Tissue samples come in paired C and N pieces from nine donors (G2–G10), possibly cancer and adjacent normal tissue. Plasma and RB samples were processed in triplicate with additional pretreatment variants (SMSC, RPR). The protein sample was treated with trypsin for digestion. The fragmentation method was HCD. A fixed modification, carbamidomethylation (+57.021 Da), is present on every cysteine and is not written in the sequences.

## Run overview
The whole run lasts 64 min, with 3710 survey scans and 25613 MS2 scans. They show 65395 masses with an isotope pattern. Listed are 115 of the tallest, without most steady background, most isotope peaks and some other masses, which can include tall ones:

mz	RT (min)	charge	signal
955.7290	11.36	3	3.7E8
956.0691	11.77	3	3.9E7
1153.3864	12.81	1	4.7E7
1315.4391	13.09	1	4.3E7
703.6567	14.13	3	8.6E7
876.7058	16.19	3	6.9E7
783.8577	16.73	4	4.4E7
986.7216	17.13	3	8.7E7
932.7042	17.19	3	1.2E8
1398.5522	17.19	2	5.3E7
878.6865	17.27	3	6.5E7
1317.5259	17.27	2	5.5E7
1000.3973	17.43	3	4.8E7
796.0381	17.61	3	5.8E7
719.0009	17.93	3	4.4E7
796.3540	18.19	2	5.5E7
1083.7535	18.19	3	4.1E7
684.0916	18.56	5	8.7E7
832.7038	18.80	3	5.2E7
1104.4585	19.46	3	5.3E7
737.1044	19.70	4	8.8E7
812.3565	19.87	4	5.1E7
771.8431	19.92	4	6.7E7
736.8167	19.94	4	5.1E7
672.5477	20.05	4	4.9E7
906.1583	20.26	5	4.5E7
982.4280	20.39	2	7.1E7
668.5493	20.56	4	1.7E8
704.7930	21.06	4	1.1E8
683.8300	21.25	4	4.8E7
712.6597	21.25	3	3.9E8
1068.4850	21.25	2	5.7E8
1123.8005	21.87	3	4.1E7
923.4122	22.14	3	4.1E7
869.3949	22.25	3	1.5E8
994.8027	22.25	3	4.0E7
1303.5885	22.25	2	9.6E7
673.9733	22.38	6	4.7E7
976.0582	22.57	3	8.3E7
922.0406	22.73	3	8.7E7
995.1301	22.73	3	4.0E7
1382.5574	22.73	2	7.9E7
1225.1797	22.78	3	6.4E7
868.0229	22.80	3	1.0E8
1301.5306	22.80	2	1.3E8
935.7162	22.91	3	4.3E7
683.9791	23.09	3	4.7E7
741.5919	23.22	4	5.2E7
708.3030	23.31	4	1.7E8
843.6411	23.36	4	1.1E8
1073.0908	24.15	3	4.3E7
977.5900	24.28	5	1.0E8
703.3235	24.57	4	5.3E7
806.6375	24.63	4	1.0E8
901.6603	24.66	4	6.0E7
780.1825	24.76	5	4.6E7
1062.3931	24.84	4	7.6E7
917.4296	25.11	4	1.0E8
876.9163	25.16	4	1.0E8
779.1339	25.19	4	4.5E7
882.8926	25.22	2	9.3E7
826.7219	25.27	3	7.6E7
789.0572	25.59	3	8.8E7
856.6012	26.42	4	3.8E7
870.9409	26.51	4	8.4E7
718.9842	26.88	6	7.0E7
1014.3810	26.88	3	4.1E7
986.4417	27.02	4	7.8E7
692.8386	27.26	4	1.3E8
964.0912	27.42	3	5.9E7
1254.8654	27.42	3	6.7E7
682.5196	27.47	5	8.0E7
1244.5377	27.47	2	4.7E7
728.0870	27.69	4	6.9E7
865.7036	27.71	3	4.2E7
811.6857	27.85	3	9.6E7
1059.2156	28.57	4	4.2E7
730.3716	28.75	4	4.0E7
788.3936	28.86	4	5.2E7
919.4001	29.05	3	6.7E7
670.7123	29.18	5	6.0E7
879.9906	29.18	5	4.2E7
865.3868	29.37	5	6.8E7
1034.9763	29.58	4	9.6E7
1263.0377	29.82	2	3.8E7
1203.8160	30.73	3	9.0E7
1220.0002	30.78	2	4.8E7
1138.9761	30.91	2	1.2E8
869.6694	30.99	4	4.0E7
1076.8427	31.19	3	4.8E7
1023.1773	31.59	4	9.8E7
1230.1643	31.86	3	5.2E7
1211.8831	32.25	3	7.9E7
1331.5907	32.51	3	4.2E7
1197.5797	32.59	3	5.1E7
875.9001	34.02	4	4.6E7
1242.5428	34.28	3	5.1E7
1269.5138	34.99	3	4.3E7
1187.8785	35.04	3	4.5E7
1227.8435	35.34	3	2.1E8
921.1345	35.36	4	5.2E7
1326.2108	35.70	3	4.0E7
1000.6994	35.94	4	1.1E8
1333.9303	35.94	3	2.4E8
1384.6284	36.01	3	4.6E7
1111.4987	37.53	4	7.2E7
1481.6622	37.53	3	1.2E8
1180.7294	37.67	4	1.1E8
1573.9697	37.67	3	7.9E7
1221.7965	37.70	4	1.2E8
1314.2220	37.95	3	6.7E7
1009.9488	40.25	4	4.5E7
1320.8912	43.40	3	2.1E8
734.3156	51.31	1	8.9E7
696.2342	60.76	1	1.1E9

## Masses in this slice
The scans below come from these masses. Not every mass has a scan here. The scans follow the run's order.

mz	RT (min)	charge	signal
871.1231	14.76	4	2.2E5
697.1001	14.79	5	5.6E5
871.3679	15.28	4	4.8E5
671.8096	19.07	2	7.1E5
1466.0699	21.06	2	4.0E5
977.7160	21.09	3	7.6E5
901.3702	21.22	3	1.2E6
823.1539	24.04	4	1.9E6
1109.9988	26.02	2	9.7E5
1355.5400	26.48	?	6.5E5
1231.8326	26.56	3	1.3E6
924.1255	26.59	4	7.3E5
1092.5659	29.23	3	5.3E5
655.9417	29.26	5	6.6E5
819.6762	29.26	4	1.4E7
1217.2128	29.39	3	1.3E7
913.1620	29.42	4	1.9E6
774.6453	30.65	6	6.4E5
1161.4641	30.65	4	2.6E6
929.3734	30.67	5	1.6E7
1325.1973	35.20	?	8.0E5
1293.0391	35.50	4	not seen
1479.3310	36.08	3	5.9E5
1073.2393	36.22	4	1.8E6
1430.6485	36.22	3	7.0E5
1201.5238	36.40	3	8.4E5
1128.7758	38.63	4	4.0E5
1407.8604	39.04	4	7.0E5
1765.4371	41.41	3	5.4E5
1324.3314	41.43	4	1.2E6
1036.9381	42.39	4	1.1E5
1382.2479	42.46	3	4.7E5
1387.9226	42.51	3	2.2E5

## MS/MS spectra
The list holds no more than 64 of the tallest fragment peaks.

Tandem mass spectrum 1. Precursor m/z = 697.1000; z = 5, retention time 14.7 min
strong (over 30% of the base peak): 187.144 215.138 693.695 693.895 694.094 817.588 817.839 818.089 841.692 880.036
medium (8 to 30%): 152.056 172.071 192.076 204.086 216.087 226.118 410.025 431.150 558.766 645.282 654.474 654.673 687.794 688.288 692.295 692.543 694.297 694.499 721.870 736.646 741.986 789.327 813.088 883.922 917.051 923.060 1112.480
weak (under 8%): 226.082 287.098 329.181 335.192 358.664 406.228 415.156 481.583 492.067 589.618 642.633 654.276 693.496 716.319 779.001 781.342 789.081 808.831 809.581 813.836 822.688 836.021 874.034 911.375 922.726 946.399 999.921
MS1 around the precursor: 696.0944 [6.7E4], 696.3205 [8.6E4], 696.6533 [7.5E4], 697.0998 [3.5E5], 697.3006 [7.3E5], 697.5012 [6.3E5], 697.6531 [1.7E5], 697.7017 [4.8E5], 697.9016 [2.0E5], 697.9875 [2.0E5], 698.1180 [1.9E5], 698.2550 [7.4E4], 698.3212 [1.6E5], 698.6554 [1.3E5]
Ranking:
  TLNGGSDAQDGNQPQHNGESNEDSKDNHEASTK, probability 90%
Fragment matches:
- 187.144: a2
- 215.138: b2
- 287.098: int DGN
- 329.181: b3
- 335.192: y3
- 406.228: y4
- 415.156: int QDGN
- 558.766: y10^2+
- 645.282: b7
- 654.276: y31^5+
- 654.474: y31^5+ iso1
- 654.673: y31^5+ iso2
- 693.496: p-18^5+
- 693.695: p-17^5+
- 693.895: p-17^5+ iso1
- 694.094: p-17^5+ iso2
- 694.297: p-17^5+ iso3
- 716.319: b8
- 741.986: y20^3+
- 781.342: y14^2+
- 822.688: y22^3+
- 841.692: y23^3+
- 880.036: y24^3+
- 922.726: y25^3+
- 923.060: y25^3+ iso1
- 946.399: y26^3+
- 999.921: y18^2+
- 1112.480: y20^2+

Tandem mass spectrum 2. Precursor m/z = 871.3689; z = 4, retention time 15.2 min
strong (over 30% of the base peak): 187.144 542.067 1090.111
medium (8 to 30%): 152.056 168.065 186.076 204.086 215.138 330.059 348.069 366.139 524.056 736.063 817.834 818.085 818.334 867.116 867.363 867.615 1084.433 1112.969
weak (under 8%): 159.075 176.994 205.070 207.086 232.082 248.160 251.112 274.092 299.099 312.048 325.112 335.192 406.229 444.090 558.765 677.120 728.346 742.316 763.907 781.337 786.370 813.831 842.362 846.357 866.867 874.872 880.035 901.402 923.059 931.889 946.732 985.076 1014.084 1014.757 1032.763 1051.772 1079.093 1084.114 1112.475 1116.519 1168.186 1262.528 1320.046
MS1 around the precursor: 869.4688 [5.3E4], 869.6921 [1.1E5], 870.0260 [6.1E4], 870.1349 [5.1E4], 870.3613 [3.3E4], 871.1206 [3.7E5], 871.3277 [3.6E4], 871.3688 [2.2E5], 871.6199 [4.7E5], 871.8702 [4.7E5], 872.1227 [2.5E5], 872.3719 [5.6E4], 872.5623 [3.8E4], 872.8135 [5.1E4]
Compared with scan 1, this peptide measures about 0.98 Da heavier. The peaks in common include scan 1's b2, y3, y4, y10^2+ and y14^2+. Moved by the same mass, divided by the ion's charge: that scan's y20^2+ to 1112.969, y20^3+ to 742.316, y25^3+ to 923.059, y26^3+ to 946.732.
Ranking:
  TLNGGSDAQDGNQPQHN[Deamidated]GESNEDSKDNHEASTK, probability 80%
  TLNGGSDAQDGNQPQHNGESN[Deamidated]EDSKDNHEASTK, probability 10%
Fragment matches, assuming the first:
- 187.144: a2
- 215.138: b2
- 248.160: y2
- 335.192: y3
- 406.229: y4
- 558.765: y10^2+
- 742.316: y20^3+
- 781.337: y14^2+
- 786.370: y7
- 817.834: y31^4+
- 818.085: y31^4+ iso1
- 818.334: y31^4+ iso2
- 866.867: p-18^4+
- 867.116: p-17^4+
- 867.363: p-17^4+ iso1
- 867.615: p-17^4+ iso2
- 901.402: y8
- 923.059: y25^3+
- 931.889: y17^2+
- 946.732: y26^3+
- 985.076: y27^3+
- 1014.084: y28^3+
- 1079.093: b31^3+
- 1090.111: y31^3+
- 1112.969: y20^2+
- 1116.519: y10
- 1262.528: y23^2+
- 1320.046: y24^2+

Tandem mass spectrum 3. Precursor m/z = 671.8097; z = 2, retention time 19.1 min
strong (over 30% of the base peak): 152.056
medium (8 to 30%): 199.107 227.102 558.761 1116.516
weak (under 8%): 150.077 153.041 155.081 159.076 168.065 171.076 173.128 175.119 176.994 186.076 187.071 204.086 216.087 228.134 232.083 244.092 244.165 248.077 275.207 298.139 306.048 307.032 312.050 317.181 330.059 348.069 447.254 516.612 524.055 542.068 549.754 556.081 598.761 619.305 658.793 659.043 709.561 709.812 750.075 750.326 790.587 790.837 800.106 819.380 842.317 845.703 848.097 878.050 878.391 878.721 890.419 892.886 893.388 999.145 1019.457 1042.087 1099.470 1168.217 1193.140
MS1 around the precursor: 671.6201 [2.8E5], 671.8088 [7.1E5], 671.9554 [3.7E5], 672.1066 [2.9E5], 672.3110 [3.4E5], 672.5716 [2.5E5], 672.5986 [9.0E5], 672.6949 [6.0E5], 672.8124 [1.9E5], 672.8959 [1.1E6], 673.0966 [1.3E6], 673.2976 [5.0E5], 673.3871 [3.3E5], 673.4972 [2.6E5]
Ranking:
  PEPEAAEGDGDKK, probability 99%
Fragment matches:
- 199.107: a2
- 227.102: b2
- 275.207: y2
- 298.139: int PEA
- 447.254: y4
- 549.754: y11-18^2+
- 558.761: y11^2+
- 598.761: b12^2+
- 619.305: y6
- 819.380: y8
- 890.419: y9
- 1019.457: y10
- 1116.516: y11

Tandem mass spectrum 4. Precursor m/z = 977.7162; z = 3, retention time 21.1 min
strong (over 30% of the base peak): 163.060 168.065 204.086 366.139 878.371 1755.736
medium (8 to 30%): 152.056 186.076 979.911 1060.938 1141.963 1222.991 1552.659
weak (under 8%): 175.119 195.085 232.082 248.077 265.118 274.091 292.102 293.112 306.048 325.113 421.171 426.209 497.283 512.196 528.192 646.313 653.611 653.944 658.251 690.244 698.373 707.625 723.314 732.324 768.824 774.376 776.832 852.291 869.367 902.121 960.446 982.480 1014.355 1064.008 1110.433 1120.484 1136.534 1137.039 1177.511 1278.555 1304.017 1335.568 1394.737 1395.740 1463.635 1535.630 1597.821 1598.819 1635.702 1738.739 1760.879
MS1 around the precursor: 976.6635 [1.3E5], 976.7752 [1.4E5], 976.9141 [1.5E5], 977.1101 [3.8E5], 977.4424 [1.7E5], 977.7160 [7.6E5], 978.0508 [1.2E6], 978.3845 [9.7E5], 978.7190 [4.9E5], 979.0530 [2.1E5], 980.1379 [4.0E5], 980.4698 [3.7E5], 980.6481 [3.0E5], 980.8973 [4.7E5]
Ranking:
  YEQGTGCWQGPNR carrying about 1378 Da of N-glycan of unsettled composition, probability 90%
Fragment matches:
- 168.065: HexNAc-2H2O
- 175.119: y1
- 186.076: HexNAc-H2O
- 204.086: HexNAc
- 265.118: a2
- 293.112: b2
- 366.139: HexHexNAc
- 421.171: b3
- 426.209: y4-17
- 528.192: Hex2HexNAc
- 653.611: Y2^3+
- 653.944: Y2^3+ iso1
- 707.625: Y3^3+
- 776.832: Y0^2+
- 878.371: Y1^2+
- 979.911: Y2^2+
- 1060.938: Y3^2+
- 1110.433: b9
- 1141.963: Y4^2+
- 1222.991: Y5^2+
- 1552.659: Y0
- 1755.736: Y1

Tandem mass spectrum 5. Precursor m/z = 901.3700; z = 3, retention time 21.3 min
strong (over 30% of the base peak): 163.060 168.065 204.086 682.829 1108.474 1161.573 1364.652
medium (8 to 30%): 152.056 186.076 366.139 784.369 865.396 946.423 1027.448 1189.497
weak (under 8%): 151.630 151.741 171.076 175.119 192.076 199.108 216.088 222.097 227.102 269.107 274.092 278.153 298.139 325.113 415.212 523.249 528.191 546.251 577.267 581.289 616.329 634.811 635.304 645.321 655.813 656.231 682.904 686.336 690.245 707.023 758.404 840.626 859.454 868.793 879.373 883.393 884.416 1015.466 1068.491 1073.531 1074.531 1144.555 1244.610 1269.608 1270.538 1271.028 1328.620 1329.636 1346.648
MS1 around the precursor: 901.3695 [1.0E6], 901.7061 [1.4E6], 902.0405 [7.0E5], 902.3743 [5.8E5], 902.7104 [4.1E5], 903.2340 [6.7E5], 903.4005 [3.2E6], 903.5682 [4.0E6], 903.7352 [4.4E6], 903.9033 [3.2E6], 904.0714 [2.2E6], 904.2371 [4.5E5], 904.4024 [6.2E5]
Ranking:
  NSTTLVMHMK carrying about 1541 Da of N-glycan of unsettled composition, probability 90%
Fragment matches:
- 168.065: HexNAc-2H2O
- 186.076: HexNAc-H2O
- 204.086: HexNAc
- 269.107: int MH
- 278.153: y2
- 366.139: HexHexNAc
- 415.212: y3
- 523.249: Y2^3+
- 528.191: Hex2HexNAc
- 546.251: y4
- 577.267: Y3^3+
- 581.289: Y0^2+
- 616.329: b6
- 645.321: y5
- 682.829: Y1^2+
- 758.404: y6
- 784.369: Y2^2+
- 859.454: y7
- 865.396: Y3^2+
- 946.423: Y4^2+
- 1015.466: b9
- 1027.448: Y5^2+
- 1161.573: Y0
- 1364.652: Y1

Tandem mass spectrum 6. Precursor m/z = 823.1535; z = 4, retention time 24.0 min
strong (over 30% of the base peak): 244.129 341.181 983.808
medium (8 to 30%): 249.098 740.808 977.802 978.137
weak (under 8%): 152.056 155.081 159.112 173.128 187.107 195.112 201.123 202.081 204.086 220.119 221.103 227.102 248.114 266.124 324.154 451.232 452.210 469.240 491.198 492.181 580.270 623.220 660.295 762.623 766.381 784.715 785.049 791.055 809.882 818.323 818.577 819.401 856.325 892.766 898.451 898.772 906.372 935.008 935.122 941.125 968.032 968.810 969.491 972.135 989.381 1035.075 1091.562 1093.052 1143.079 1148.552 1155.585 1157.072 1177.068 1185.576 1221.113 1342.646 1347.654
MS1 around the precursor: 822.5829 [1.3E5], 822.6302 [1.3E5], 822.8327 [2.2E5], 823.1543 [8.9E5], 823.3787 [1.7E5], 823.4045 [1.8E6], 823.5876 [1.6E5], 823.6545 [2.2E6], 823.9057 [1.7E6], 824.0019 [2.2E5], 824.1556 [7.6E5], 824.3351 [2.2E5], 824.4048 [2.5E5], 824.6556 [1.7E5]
Ranking:
  QHQDMPAPRPPGPRPAPPQQEGPPEQQPPQ, probability 60%
Fragment matches:
- 155.081: int PG
- 195.112: int PP
- 227.102: y2-17
- 244.129: y2
- 248.114: b2-18
- 249.098: b2-17
- 266.124: b2
- 324.154: y3-17
- 341.181: y3
- 451.232: y4-18
- 452.210: y4-17
- 469.240: y4
- 491.198: b4-18
- 492.181: b4-17
- 580.270: y5-17
- 623.220: b5-17
- 941.125: b26^3+
- 983.808: b27^3+
- 1148.552: b21-17^2+
- 1157.072: b21^2+
- 1177.068: b22-17^2+
- 1185.576: b22^2+

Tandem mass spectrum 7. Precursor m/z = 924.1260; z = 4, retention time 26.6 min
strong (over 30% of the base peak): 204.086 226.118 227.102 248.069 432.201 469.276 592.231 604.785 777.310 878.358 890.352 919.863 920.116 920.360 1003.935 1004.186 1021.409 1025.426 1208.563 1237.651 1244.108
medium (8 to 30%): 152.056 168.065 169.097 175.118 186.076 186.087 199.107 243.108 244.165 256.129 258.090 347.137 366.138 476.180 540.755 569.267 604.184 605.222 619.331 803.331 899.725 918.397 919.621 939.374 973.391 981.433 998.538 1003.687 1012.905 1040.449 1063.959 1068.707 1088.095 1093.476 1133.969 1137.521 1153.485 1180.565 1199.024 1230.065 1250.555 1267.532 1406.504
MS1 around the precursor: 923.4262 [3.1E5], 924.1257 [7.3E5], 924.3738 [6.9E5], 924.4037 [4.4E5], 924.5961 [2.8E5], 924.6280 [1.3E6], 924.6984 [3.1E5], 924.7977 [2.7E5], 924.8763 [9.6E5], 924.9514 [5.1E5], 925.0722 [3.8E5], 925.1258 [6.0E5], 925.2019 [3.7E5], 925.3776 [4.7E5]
Ranking:
  LASGQGCEPCACDPHNSLSPQCNQFTGQCPCR, probability 90%
Fragment matches:
- 175.118: y1
- 243.108: int GQG
- 244.165: a3
- 432.201: y3
- 592.231: y4
- 604.184: int PCACD
- 777.310: y6
- 803.331: b8
- 878.358: y7
- 919.621: p-18^4+
- 919.863: p-17^4+
- 920.116: p-17^4+ iso1
- 920.360: p-17^4+ iso2
- 1012.905: b19-17^2+
- 1021.409: b19^2+
- 1025.426: y8
- 1133.969: b21^2+
- 1153.485: y9
- 1267.532: y10
- 1406.504: b13

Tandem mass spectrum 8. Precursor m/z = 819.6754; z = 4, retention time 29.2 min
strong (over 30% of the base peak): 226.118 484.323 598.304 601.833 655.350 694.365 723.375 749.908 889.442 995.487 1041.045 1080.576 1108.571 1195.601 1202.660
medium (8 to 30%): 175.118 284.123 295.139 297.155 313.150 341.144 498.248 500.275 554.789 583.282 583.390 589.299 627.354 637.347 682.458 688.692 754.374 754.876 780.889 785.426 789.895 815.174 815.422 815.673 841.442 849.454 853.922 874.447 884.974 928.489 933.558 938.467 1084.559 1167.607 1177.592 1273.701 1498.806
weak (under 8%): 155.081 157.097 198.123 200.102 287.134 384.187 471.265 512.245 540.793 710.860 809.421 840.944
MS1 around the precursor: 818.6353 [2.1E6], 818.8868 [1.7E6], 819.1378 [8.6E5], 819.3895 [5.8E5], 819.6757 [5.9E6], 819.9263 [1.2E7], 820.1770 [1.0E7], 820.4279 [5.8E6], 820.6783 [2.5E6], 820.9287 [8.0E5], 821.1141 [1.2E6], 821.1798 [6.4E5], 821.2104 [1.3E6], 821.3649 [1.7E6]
Ranking:
  RVASGPSPGEGISPQSAQAPQAPGDNHVVPVLR, probability 99%
Fragment matches:
- 155.081: int GP
- 175.118: y1
- 198.123: int PQ-28
- 200.102: int AQ
- 226.118: int PQ
- 284.123: int PGE
- 287.134: int QSA
- 295.139: int SPQ-18
- 297.155: int QAP
- 313.150: int SPQ
- 341.144: int PGEG
- 384.187: int PQSA
- 471.265: b5
- 484.323: y4
- 498.248: b11^2+
- 500.275: y14^3+
- 512.245: int PQSAQ
- 554.789: b12^2+
- 583.282: int PQSAQA
- 583.390: y5
- 589.299: b13-18^2+
- 598.304: b13^2+
- 601.833: y11^2+
- 627.354: a7
- 637.347: y12^2+
- 655.350: b7
- 682.458: y6
- 694.365: y20^3+
- 710.860: b15^2+
- 723.375: y21^3+
- 749.908: y14^2+
- 754.374: b16^2+
- 754.876: b16^2+ iso1
- 780.889: b17-18^2+
- 785.426: y15^2+
- 789.895: b17^2+
- 809.421: b9
- 815.174: p-18^4+
- 815.422: p-17^4+
- 815.673: p-17^4+ iso1
- 840.944: y16-17^2+
- 841.442: y16-17^2+ iso1
- 849.454: y16^2+
- 853.922: b18^2+
- 874.447: y26^3+
- 884.974: y17^2+
- 889.442: b19^2+
- 928.489: y18^2+
- 933.558: y8
- 938.467: b10
- 995.487: b11
- 1041.045: y20^2+
- 1080.576: a12
- 1084.559: y21^2+
- 1108.571: b12
- 1167.607: a13
- 1177.592: b13-18
- 1195.601: b13
- 1202.660: y11
- 1273.701: y12
- 1498.806: y14

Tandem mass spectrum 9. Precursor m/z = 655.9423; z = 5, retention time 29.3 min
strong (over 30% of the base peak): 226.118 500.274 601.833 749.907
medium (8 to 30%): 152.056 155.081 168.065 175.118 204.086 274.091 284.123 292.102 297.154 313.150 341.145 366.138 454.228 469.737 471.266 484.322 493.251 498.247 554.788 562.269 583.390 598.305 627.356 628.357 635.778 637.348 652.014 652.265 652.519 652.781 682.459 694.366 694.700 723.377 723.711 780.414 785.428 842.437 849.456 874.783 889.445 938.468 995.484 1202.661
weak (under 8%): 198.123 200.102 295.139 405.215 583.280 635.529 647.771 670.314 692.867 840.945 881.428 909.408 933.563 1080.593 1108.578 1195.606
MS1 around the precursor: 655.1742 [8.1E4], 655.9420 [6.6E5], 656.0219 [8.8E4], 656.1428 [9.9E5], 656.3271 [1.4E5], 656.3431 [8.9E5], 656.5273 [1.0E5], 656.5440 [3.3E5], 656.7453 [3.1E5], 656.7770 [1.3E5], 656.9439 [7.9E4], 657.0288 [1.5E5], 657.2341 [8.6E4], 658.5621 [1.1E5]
Same neutral mass as scan 8, at another charge and at about the same time. Shared peaks include scan 8's y11^2+, y12^2+, y14^2+, y14^3+, y15^2+, y16^2+, y20^3+ and y21^3+.
Ranking:
  RVASGPSPGEGISPQSAQAPQAPGDNHVVPVLR, probability 99%
Fragment matches:
- 155.081: int GP
- 175.118: y1
- 198.123: int PQ-28
- 200.102: int AQ
- 226.118: int PQ
- 284.123: int PGE
- 295.139: int SPQ-18
- 297.154: int QAP
- 313.150: int SPQ
- 341.145: int PGEG
- 405.215: b9^2+
- 454.228: int PGEGI
- 469.737: b10^2+
- 471.266: b5
- 484.322: y4
- 498.247: b11^2+
- 500.274: y14^3+
- 554.788: b12^2+
- 583.280: int PQSAQA
- 583.390: y5
- 598.305: b13^2+
- 601.833: y11^2+
- 637.348: y12^2+
- 682.459: y6
- 692.867: y13-17^2+
- 694.366: y20^3+
- 694.700: y20^3+ iso1
- 723.377: y21^3+
- 723.711: y21^3+ iso1
- 749.907: y14^2+
- 785.428: y15^2+
- 840.945: y16-17^2+
- 849.456: y16^2+
- 889.445: b19^2+
- 933.563: y8
- 938.468: b10
- 995.484: b11
- 1108.578: b12
- 1195.606: b13
- 1202.661: y11

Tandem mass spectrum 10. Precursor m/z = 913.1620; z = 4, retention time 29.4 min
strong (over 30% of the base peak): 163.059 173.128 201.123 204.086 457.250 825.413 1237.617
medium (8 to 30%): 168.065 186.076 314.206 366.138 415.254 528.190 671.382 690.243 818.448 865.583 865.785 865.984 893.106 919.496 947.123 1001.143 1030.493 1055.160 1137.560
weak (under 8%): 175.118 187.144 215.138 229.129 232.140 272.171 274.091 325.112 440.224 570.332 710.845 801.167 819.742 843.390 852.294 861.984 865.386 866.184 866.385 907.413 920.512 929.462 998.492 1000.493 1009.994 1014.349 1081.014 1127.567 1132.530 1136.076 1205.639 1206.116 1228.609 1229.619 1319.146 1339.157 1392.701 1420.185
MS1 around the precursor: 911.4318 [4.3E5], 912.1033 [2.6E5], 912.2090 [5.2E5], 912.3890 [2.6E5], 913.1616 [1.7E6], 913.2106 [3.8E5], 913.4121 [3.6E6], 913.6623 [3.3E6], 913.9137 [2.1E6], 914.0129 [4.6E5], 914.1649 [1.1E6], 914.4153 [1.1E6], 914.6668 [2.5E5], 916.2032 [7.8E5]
Ranking:
  TVLTPATNHM[Oxidation]GN[Glycan:HexNAc2Hex6]VTFTIPANR, probability 90%
Fragment matches:
- 168.065: HexNAc-2H2O
- 173.128: a2
- 175.118: y1
- 186.076: HexNAc-H2O
- 187.144: int LT-28
- 201.123: b2
- 204.086: HexNAc
- 215.138: int LT
- 229.129: y4^2+
- 314.206: b3
- 366.138: HexHexNAc
- 415.254: b4
- 440.224: y4-17
- 457.250: y4
- 528.190: Hex2HexNAc
- 570.332: y5
- 671.382: y6
- 818.448: y7
- 825.413: Y1^3+
- 893.106: Y2^3+
- 919.496: y8
- 947.123: Y3^3+
- 1001.143: Y4^3+
- 1055.160: Y5^3+
- 1136.076: Y0^2+
- 1237.617: Y1^2+
- 1339.157: Y2^2+
- 1420.185: Y3^2+

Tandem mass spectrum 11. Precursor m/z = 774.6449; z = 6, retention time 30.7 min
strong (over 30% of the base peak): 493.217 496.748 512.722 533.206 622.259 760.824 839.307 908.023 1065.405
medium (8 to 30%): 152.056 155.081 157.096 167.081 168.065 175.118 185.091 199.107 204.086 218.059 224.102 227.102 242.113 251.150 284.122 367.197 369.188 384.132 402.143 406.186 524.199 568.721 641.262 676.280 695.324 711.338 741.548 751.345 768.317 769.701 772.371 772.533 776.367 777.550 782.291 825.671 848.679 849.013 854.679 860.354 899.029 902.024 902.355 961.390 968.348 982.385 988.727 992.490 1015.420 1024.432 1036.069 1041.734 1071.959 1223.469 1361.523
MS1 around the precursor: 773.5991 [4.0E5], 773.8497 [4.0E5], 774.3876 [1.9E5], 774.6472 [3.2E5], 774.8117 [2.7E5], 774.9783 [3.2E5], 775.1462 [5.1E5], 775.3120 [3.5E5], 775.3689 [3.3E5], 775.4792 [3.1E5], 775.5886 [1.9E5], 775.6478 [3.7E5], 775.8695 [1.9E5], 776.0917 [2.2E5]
Ranking:
  RPDFCPFQCPAHSHYELCGDSCPGSCPSLSAPEGCESACR, probability 90%
Fragment matches:
- 155.081: int PG
- 157.096: int PS-28
- 167.081: int PS-18
- 175.118: y1
- 185.091: int PS
- 199.107: int PE-28
- 218.059: int CG
- 224.102: int PGS-18
- 227.102: int PE
- 242.113: int PGS
- 284.122: int PEG
- 369.188: b3
- 402.143: int SCPG
- 406.186: y3
- 493.217: y4
- 524.199: y9-18^2+
- 533.206: y9^2+
- 568.721: y10^2+
- 622.259: y5
- 676.280: b5
- 760.824: y14^2+
- 768.317: b18^3+
- 782.291: y6
- 825.671: b20^3+
- 839.307: y7
- 854.679: b21^3+
- 860.354: b14-18^2+
- 908.023: b22^3+
- 961.390: y18^2+
- 968.348: y8
- 1015.420: b16^2+
- 1041.734: b26^3+
- 1065.405: y9
- 1071.959: b17^2+
- 1223.469: y11
- 1361.523: b22^2+

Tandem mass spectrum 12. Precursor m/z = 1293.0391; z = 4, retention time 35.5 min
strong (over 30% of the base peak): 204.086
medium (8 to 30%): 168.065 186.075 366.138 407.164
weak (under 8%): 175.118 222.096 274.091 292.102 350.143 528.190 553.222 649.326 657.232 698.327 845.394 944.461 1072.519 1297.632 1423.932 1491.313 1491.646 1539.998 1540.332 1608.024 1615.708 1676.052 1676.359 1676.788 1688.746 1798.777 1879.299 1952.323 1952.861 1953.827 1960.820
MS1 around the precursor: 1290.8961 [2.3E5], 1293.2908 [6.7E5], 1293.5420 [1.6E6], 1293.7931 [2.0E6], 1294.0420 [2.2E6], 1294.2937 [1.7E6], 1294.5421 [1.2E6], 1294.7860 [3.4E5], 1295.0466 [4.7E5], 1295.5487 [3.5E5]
Ranking:
  LCHTHGWN[Glycan:HexNAc6Hex3Fuc1NeuAc1]ETSEFMPQGAVFSCLYR, probability 90%
Fragment matches:
- 168.065: HexNAc-2H2O
- 175.118: y1
- 186.075: HexNAc-H2O
- 204.086: HexNAc
- 274.091: NeuAc-H2O
- 292.102: NeuAc
- 366.138: HexHexNAc
- 528.190: Hex2HexNAc
- 657.232: HexHexNAcNeuAc
- 698.327: y5
- 845.394: y6
- 944.461: y7
- 1072.519: y9
- 1297.632: y11
- 1615.708: Y1^2+
- 1688.746: Y1+Fuc^2+
- 1879.299: Y4^2+

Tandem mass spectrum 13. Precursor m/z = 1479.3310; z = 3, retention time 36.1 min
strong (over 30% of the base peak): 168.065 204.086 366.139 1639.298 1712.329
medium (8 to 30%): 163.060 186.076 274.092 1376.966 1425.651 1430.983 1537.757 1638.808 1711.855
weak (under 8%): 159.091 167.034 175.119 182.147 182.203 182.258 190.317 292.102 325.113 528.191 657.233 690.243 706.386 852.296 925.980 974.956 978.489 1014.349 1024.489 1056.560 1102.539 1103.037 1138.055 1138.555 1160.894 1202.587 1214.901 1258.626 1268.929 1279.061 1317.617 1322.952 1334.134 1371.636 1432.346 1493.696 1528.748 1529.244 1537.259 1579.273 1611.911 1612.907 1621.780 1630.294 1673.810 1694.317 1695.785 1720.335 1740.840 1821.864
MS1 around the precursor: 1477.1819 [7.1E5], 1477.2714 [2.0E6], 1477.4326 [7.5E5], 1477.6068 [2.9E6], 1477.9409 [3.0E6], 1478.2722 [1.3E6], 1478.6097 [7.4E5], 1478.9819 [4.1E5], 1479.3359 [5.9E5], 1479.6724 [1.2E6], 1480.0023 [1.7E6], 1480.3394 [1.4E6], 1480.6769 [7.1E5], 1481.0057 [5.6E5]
Ranking: unidentified

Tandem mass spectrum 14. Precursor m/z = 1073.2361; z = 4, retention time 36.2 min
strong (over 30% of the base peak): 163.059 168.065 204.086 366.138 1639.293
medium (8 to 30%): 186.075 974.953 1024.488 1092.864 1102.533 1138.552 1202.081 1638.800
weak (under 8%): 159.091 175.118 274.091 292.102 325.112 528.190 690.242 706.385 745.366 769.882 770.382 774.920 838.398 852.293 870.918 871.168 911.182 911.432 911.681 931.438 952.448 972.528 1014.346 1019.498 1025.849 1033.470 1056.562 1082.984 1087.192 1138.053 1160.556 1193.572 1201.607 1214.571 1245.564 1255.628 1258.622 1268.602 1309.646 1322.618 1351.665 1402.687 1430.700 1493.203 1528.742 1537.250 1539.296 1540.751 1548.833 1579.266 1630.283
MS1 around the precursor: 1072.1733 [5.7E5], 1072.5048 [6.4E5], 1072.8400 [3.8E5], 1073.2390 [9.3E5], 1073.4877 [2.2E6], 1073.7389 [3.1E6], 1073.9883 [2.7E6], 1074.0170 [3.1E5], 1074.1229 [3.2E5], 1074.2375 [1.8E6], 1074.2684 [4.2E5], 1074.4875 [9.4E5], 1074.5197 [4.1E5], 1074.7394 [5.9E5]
Ranking:
  VNGTWLQAGVVSWGEGCAQPNRPGIYTR with an N-glycan of about 1216 Da, composition not settled, probability 90%
Fragment matches:
- 159.091: immonium W
- 168.065: HexNAc-2H2O
- 175.118: y1
- 186.075: HexNAc-H2O
- 204.086: HexNAc
- 366.138: HexHexNAc
- 528.190: Hex2HexNAc
- 706.385: y6
- 745.366: y13^2+
- 838.398: y15^2+
- 911.182: Y3^4+
- 911.432: Y3^4+ iso1
- 911.681: Y3^4+ iso2
- 931.438: y16^2+
- 974.953: y17^2+
- 1024.488: y18^2+
- 1056.562: y9-17
- 1092.864: Y1^3+
- 1102.533: y20^2+
- 1138.053: y21^2+
- 1138.552: y21^2+ iso1
- 1160.556: Y2^3+
- 1193.572: y22-17^2+
- 1202.081: y22^2+
- 1214.571: Y3^3+
- 1258.622: y23^2+
- 1268.602: Y4^3+
- 1322.618: Y5^3+
- 1351.665: y24^2+
- 1430.700: y26^2+
- 1537.250: Y0^2+
- 1638.800: Y1^2+
- 1639.293: Y1^2+ iso1

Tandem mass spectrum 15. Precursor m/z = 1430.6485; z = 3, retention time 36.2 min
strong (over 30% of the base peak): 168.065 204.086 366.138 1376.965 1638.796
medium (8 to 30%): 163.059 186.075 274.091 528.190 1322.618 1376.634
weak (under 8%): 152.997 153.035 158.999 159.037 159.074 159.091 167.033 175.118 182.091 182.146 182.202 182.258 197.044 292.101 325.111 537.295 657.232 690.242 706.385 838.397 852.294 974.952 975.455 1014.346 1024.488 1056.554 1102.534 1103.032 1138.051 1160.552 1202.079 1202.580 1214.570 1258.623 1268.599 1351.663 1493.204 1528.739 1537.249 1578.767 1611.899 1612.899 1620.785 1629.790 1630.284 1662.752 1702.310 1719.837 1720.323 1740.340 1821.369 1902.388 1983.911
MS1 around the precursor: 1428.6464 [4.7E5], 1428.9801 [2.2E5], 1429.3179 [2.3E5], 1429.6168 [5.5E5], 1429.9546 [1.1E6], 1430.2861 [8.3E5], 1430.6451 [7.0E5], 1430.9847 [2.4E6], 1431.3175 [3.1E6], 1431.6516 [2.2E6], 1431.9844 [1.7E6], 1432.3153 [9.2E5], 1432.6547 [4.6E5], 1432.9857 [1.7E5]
Ranking:
  VNGTWLQAGVVSWGEGCAQPNRPGIYTR carrying about 1216 Da of N-glycan of unsettled composition, probability 90%
Fragment matches:
- 159.074: int GT
- 159.091: immonium W
- 168.065: HexNAc-2H2O
- 175.118: y1
- 186.075: HexNAc-H2O
- 204.086: HexNAc
- 366.138: HexHexNAc
- 528.190: Hex2HexNAc
- 537.295: y9^2+
- 706.385: y6
- 838.397: y15^2+
- 974.952: y17^2+
- 975.455: y17^2+ iso1
- 1024.488: y18^2+
- 1056.554: y9-17
- 1102.534: y20^2+
- 1103.032: y20^2+ iso1
- 1138.051: y21^2+
- 1160.552: Y2^3+
- 1202.079: y22^2+
- 1202.580: y22^2+ iso1
- 1214.570: Y3^3+
- 1258.623: y23^2+
- 1268.599: Y4^3+
- 1322.618: Y5^3+
- 1351.663: y24^2+
- 1537.249: Y0^2+
- 1638.796: Y1^2+
- 1740.340: Y2^2+
- 1821.369: Y3^2+
- 1902.388: Y4^2+

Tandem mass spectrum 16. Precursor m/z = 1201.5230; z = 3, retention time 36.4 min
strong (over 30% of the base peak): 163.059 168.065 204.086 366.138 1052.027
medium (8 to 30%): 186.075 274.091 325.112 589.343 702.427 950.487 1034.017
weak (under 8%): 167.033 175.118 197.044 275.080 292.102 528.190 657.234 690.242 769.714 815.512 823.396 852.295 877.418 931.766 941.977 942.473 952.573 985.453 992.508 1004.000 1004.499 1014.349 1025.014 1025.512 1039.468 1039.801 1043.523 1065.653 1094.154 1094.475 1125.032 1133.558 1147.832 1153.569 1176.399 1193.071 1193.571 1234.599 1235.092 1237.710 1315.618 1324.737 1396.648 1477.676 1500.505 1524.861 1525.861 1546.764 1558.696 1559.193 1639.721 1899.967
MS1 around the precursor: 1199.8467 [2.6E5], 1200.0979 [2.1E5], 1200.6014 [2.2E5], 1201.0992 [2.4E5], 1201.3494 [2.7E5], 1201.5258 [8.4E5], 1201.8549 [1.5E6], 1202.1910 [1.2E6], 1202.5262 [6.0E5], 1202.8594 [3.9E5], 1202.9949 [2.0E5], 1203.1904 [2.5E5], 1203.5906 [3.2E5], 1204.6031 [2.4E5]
Ranking:
  NCTSISGDLHILPVAFR with an N-glycan of about 1703 Da, composition not settled, probability 90%
Fragment matches:
- 168.065: HexNAc-2H2O
- 175.118: y1
- 186.075: HexNAc-H2O
- 204.086: HexNAc
- 275.080: b2
- 366.138: HexHexNAc
- 528.190: Hex2HexNAc
- 589.343: y5
- 702.427: y6
- 815.512: y7
- 823.396: Y3^3+
- 877.418: Y4^3+
- 950.487: Y0^2+
- 952.573: y8
- 1052.027: Y1^2+
- 1065.653: y9
- 1153.569: Y2^2+
- 1234.599: Y3^2+
- 1235.092: Y3^2+ iso1
- 1237.710: y11
- 1315.618: Y4^2+
- 1324.737: y12
- 1396.648: Y5^2+
- 1524.861: y14
- 1525.861: y14 iso1
- 1899.967: Y0

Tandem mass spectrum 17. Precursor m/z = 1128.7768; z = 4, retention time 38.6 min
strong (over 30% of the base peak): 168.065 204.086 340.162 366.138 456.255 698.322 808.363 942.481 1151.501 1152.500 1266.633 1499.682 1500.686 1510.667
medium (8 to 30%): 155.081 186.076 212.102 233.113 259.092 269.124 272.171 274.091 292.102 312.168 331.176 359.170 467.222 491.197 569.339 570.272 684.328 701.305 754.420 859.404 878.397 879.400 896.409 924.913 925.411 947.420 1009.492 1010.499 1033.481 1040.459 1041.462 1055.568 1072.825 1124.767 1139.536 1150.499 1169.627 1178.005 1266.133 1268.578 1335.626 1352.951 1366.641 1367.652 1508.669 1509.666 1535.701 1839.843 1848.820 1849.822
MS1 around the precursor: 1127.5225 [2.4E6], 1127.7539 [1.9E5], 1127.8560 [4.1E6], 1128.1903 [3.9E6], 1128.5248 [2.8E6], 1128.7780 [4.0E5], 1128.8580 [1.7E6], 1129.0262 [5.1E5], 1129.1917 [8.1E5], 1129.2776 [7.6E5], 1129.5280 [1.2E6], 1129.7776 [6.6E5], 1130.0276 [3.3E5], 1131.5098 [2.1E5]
Ranking:
  RTLTQNTQYNDAEDEGGPNSYPVYLMEQQNLGMGQIPSPR, probability 90%
Fragment matches:
- 272.171: y2
- 456.255: y4
- 569.339: y5
- 754.420: y7
- 942.481: y9
- 947.420: b17^2+
- 1055.568: y10
- 1178.005: b21^2+
- 1335.626: b11
- 1535.701: b13

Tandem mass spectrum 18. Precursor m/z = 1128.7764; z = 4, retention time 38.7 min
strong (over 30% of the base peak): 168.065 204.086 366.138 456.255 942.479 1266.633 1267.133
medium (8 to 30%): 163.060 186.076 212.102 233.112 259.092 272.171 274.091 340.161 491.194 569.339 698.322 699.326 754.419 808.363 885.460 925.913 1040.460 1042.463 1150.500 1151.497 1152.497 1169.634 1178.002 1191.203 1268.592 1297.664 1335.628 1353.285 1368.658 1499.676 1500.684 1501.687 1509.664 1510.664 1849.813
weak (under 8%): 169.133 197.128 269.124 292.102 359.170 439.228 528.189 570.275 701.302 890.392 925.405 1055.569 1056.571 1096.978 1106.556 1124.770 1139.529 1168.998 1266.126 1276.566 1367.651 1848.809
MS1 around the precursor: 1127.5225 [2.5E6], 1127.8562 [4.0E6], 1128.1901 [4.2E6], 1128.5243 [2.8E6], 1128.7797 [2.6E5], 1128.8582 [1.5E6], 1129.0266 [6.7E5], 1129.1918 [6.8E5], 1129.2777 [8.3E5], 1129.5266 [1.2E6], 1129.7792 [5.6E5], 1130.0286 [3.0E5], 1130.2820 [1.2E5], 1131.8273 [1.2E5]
The same precursor as scan 17 and at about the same time. Shared peaks include scan 17's b11, b21^2+, y2, y4, y5, y7, y9 and y10.
Ranking:
  RTLTQNTQYNDAEDEGGPNSYPVYLMEQQNLGMGQIPSPR, probability 90%
Fragment matches:
- 212.102: int GGP
- 269.124: int GPN
- 272.171: y2
- 439.228: y4-17
- 456.255: y4
- 569.339: y5
- 754.419: y7
- 885.460: y8
- 890.392: b15^2+
- 942.479: y9
- 1055.569: y10
- 1056.571: y10 iso1
- 1106.556: b9
- 1168.998: b21-18^2+
- 1178.002: b21^2+
- 1297.664: y12
- 1335.628: b11

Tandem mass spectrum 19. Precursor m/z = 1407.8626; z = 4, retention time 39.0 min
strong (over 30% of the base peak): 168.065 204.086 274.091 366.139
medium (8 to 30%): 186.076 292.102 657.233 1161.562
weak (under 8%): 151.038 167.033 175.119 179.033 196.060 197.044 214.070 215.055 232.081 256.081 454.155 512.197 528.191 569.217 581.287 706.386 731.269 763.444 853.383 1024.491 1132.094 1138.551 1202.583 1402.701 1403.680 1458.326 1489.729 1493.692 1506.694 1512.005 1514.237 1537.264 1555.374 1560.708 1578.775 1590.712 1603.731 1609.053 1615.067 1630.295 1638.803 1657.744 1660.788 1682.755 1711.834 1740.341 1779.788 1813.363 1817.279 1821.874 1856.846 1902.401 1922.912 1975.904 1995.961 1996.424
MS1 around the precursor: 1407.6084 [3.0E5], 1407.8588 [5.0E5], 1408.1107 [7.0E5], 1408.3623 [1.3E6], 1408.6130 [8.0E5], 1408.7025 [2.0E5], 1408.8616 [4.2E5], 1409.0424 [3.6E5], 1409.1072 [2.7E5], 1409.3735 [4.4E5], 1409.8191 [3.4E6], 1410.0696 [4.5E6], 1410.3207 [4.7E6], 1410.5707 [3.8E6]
Ranking: unknown

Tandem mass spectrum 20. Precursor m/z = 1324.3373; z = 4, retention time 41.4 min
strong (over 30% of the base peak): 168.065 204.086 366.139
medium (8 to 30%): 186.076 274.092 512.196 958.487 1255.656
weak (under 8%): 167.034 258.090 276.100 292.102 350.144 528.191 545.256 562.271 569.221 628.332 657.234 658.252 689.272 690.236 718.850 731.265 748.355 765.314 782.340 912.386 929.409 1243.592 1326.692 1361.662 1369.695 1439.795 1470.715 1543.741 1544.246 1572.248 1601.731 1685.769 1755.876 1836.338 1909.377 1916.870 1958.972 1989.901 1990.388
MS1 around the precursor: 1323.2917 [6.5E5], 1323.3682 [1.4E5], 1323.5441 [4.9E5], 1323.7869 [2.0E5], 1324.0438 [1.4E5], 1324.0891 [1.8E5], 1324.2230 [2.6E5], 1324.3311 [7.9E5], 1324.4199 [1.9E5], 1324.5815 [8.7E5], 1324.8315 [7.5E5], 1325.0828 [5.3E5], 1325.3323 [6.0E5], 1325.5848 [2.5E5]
Ranking:
  NPNNDQVFPNGTLAPSIPIWGGSWR plus an N-glycan near 2556 Da; its composition is open, taking the precursor as the M+1 isotope peak, probability 90%
Fragment matches:
- 168.065: HexNAc-2H2O
- 186.076: HexNAc-H2O
- 204.086: HexNAc
- 366.139: HexHexNAc
- 528.191: Hex2HexNAc
- 562.271: y5
- 628.332: y11^2+
- 748.355: y6
- 765.314: b7-17
- 782.340: b7
- 912.386: b8-17
- 929.409: b8
- 958.487: y8
- 1255.656: y11
- 1326.692: y12
- 1470.715: Y1^2+
- 1572.248: Y2^2+

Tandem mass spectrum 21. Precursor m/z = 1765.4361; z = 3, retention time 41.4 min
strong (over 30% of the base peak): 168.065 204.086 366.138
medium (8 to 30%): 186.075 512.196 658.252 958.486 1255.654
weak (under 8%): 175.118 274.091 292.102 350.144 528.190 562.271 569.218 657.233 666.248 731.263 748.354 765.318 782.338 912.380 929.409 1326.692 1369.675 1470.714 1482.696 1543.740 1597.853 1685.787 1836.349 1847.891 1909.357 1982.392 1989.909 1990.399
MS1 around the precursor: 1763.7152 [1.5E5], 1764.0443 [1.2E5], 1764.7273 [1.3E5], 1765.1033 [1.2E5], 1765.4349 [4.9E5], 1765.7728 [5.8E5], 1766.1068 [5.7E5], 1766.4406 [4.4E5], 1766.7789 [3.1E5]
Ranking: no confident match

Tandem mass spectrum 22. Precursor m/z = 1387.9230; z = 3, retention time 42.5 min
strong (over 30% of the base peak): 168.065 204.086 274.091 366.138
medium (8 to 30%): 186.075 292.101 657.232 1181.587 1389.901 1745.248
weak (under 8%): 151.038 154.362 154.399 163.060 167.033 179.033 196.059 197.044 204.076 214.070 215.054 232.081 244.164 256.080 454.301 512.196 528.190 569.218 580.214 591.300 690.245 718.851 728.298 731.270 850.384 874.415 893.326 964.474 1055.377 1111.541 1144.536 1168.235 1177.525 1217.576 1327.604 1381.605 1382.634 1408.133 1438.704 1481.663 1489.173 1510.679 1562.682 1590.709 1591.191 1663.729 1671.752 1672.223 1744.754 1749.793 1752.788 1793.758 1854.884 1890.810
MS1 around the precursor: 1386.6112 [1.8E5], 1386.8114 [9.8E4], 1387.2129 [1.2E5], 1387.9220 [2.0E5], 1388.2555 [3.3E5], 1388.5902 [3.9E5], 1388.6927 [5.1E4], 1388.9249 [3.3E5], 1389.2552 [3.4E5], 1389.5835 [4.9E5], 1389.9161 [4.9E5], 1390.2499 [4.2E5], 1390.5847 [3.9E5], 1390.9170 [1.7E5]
Ranking: not identified

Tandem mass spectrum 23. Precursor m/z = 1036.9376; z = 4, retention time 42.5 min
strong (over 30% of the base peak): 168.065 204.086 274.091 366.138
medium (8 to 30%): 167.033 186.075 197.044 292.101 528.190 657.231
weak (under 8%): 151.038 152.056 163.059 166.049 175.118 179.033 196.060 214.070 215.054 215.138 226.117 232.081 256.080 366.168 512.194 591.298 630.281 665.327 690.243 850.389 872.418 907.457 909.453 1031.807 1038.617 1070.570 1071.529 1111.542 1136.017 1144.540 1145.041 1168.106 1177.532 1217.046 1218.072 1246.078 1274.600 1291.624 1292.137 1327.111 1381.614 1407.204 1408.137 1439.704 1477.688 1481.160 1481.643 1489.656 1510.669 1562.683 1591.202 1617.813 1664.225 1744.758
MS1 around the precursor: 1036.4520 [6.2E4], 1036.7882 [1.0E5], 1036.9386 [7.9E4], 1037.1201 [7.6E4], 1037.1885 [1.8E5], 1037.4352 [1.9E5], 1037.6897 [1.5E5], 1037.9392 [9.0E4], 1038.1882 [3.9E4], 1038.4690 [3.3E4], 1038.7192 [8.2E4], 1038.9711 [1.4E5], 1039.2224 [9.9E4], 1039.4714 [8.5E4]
Ranking:
  LDAFFALEGFPTEPN[Glycan:HexNAc4Hex5Fuc1NeuAc1]SSSR, probability 90%
Fragment matches:
- 168.065: HexNAc-2H2O
- 175.118: y1
- 186.075: HexNAc-H2O
- 204.086: HexNAc
- 274.091: NeuAc-H2O
- 292.101: NeuAc
- 366.138: HexHexNAc
- 512.194: HexHexNAcFuc
- 528.190: Hex2HexNAc
- 630.281: y6-17
- 657.231: HexHexNAcNeuAc
- 665.327: b6
- 907.457: b8
- 1111.542: b10
- 1144.540: Y1^2+
- 1246.078: Y2^2+
- 1291.624: b12-18
- 1327.111: Y3^2+
- 1408.137: Y4^2+

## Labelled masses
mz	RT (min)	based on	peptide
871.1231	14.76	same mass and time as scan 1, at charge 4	TLNGGSDAQDGNQPQHNGESNEDSKDNHEASTK
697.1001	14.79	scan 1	TLNGGSDAQDGNQPQHNGESNEDSKDNHEASTK
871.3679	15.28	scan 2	TLNGGSDAQDGNQPQHN[Deamidated]GESNEDSKDNHEASTK (site uncertain)
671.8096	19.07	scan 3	PEPEAAEGDGDKK
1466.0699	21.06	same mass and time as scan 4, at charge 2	YEQGTGCWQGPNR with an N-glycan of about 1378 Da, composition not settled
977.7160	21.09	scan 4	YEQGTGCWQGPNR carrying about 1378 Da of N-glycan of unsettled composition
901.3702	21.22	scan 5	NSTTLVMHMK, glycosylated (about 1541 Da of glycan, composition uncertain)
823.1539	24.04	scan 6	QHQDMPAPRPPGPRPAPPQQEGPPEQQPPQ (uncertain)
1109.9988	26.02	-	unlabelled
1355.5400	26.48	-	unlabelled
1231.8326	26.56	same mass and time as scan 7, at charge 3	LASGQGCEPCACDPHNSLSPQCNQFTGQCPCR
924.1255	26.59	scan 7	LASGQGCEPCACDPHNSLSPQCNQFTGQCPCR
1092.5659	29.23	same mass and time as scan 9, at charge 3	RVASGPSPGEGISPQSAQAPQAPGDNHVVPVLR
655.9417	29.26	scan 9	RVASGPSPGEGISPQSAQAPQAPGDNHVVPVLR
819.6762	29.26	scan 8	RVASGPSPGEGISPQSAQAPQAPGDNHVVPVLR
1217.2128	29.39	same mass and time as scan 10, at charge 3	TVLTPATNHM[Oxidation]GN[Glycan:HexNAc2Hex6]VTFTIPANR
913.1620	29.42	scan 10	TVLTPATNHM[Oxidation]GN[Glycan:HexNAc2Hex6]VTFTIPANR
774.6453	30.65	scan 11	RPDFCPFQCPAHSHYELCGDSCPGSCPSLSAPEGCESACR
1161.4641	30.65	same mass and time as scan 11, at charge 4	RPDFCPFQCPAHSHYELCGDSCPGSCPSLSAPEGCESACR
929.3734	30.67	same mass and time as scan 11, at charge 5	RPDFCPFQCPAHSHYELCGDSCPGSCPSLSAPEGCESACR
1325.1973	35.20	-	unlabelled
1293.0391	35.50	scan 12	LCHTHGWN[Glycan:HexNAc6Hex3Fuc1NeuAc1]ETSEFMPQGAVFSCLYR
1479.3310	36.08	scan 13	unlabelled
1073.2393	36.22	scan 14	VNGTWLQAGVVSWGEGCAQPNRPGIYTR plus an N-glycan near 1216 Da; its composition is open
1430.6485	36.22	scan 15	VNGTWLQAGVVSWGEGCAQPNRPGIYTR with an N-glycan of about 1216 Da, composition not settled
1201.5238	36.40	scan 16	NCTSISGDLHILPVAFR, glycosylated (about 1703 Da of glycan, composition uncertain)
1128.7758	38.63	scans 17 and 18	RTLTQNTQYNDAEDEGGPNSYPVYLMEQQNLGMGQIPSPR
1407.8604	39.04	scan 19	unlabelled
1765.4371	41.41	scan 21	unlabelled
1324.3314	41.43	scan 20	NPNNDQVFPNGTLAPSIPIWGGSWR plus an N-glycan near 2556 Da; its composition is open, taking the precursor as the M+1 isotope peak
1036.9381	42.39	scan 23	LDAFFALEGFPTEPN[Glycan:HexNAc4Hex5Fuc1NeuAc1]SSSR
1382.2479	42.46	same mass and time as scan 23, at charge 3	LDAFFALEGFPTEPN[Glycan:HexNAc4Hex5Fuc1NeuAc1]SSSR
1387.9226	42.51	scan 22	unlabelled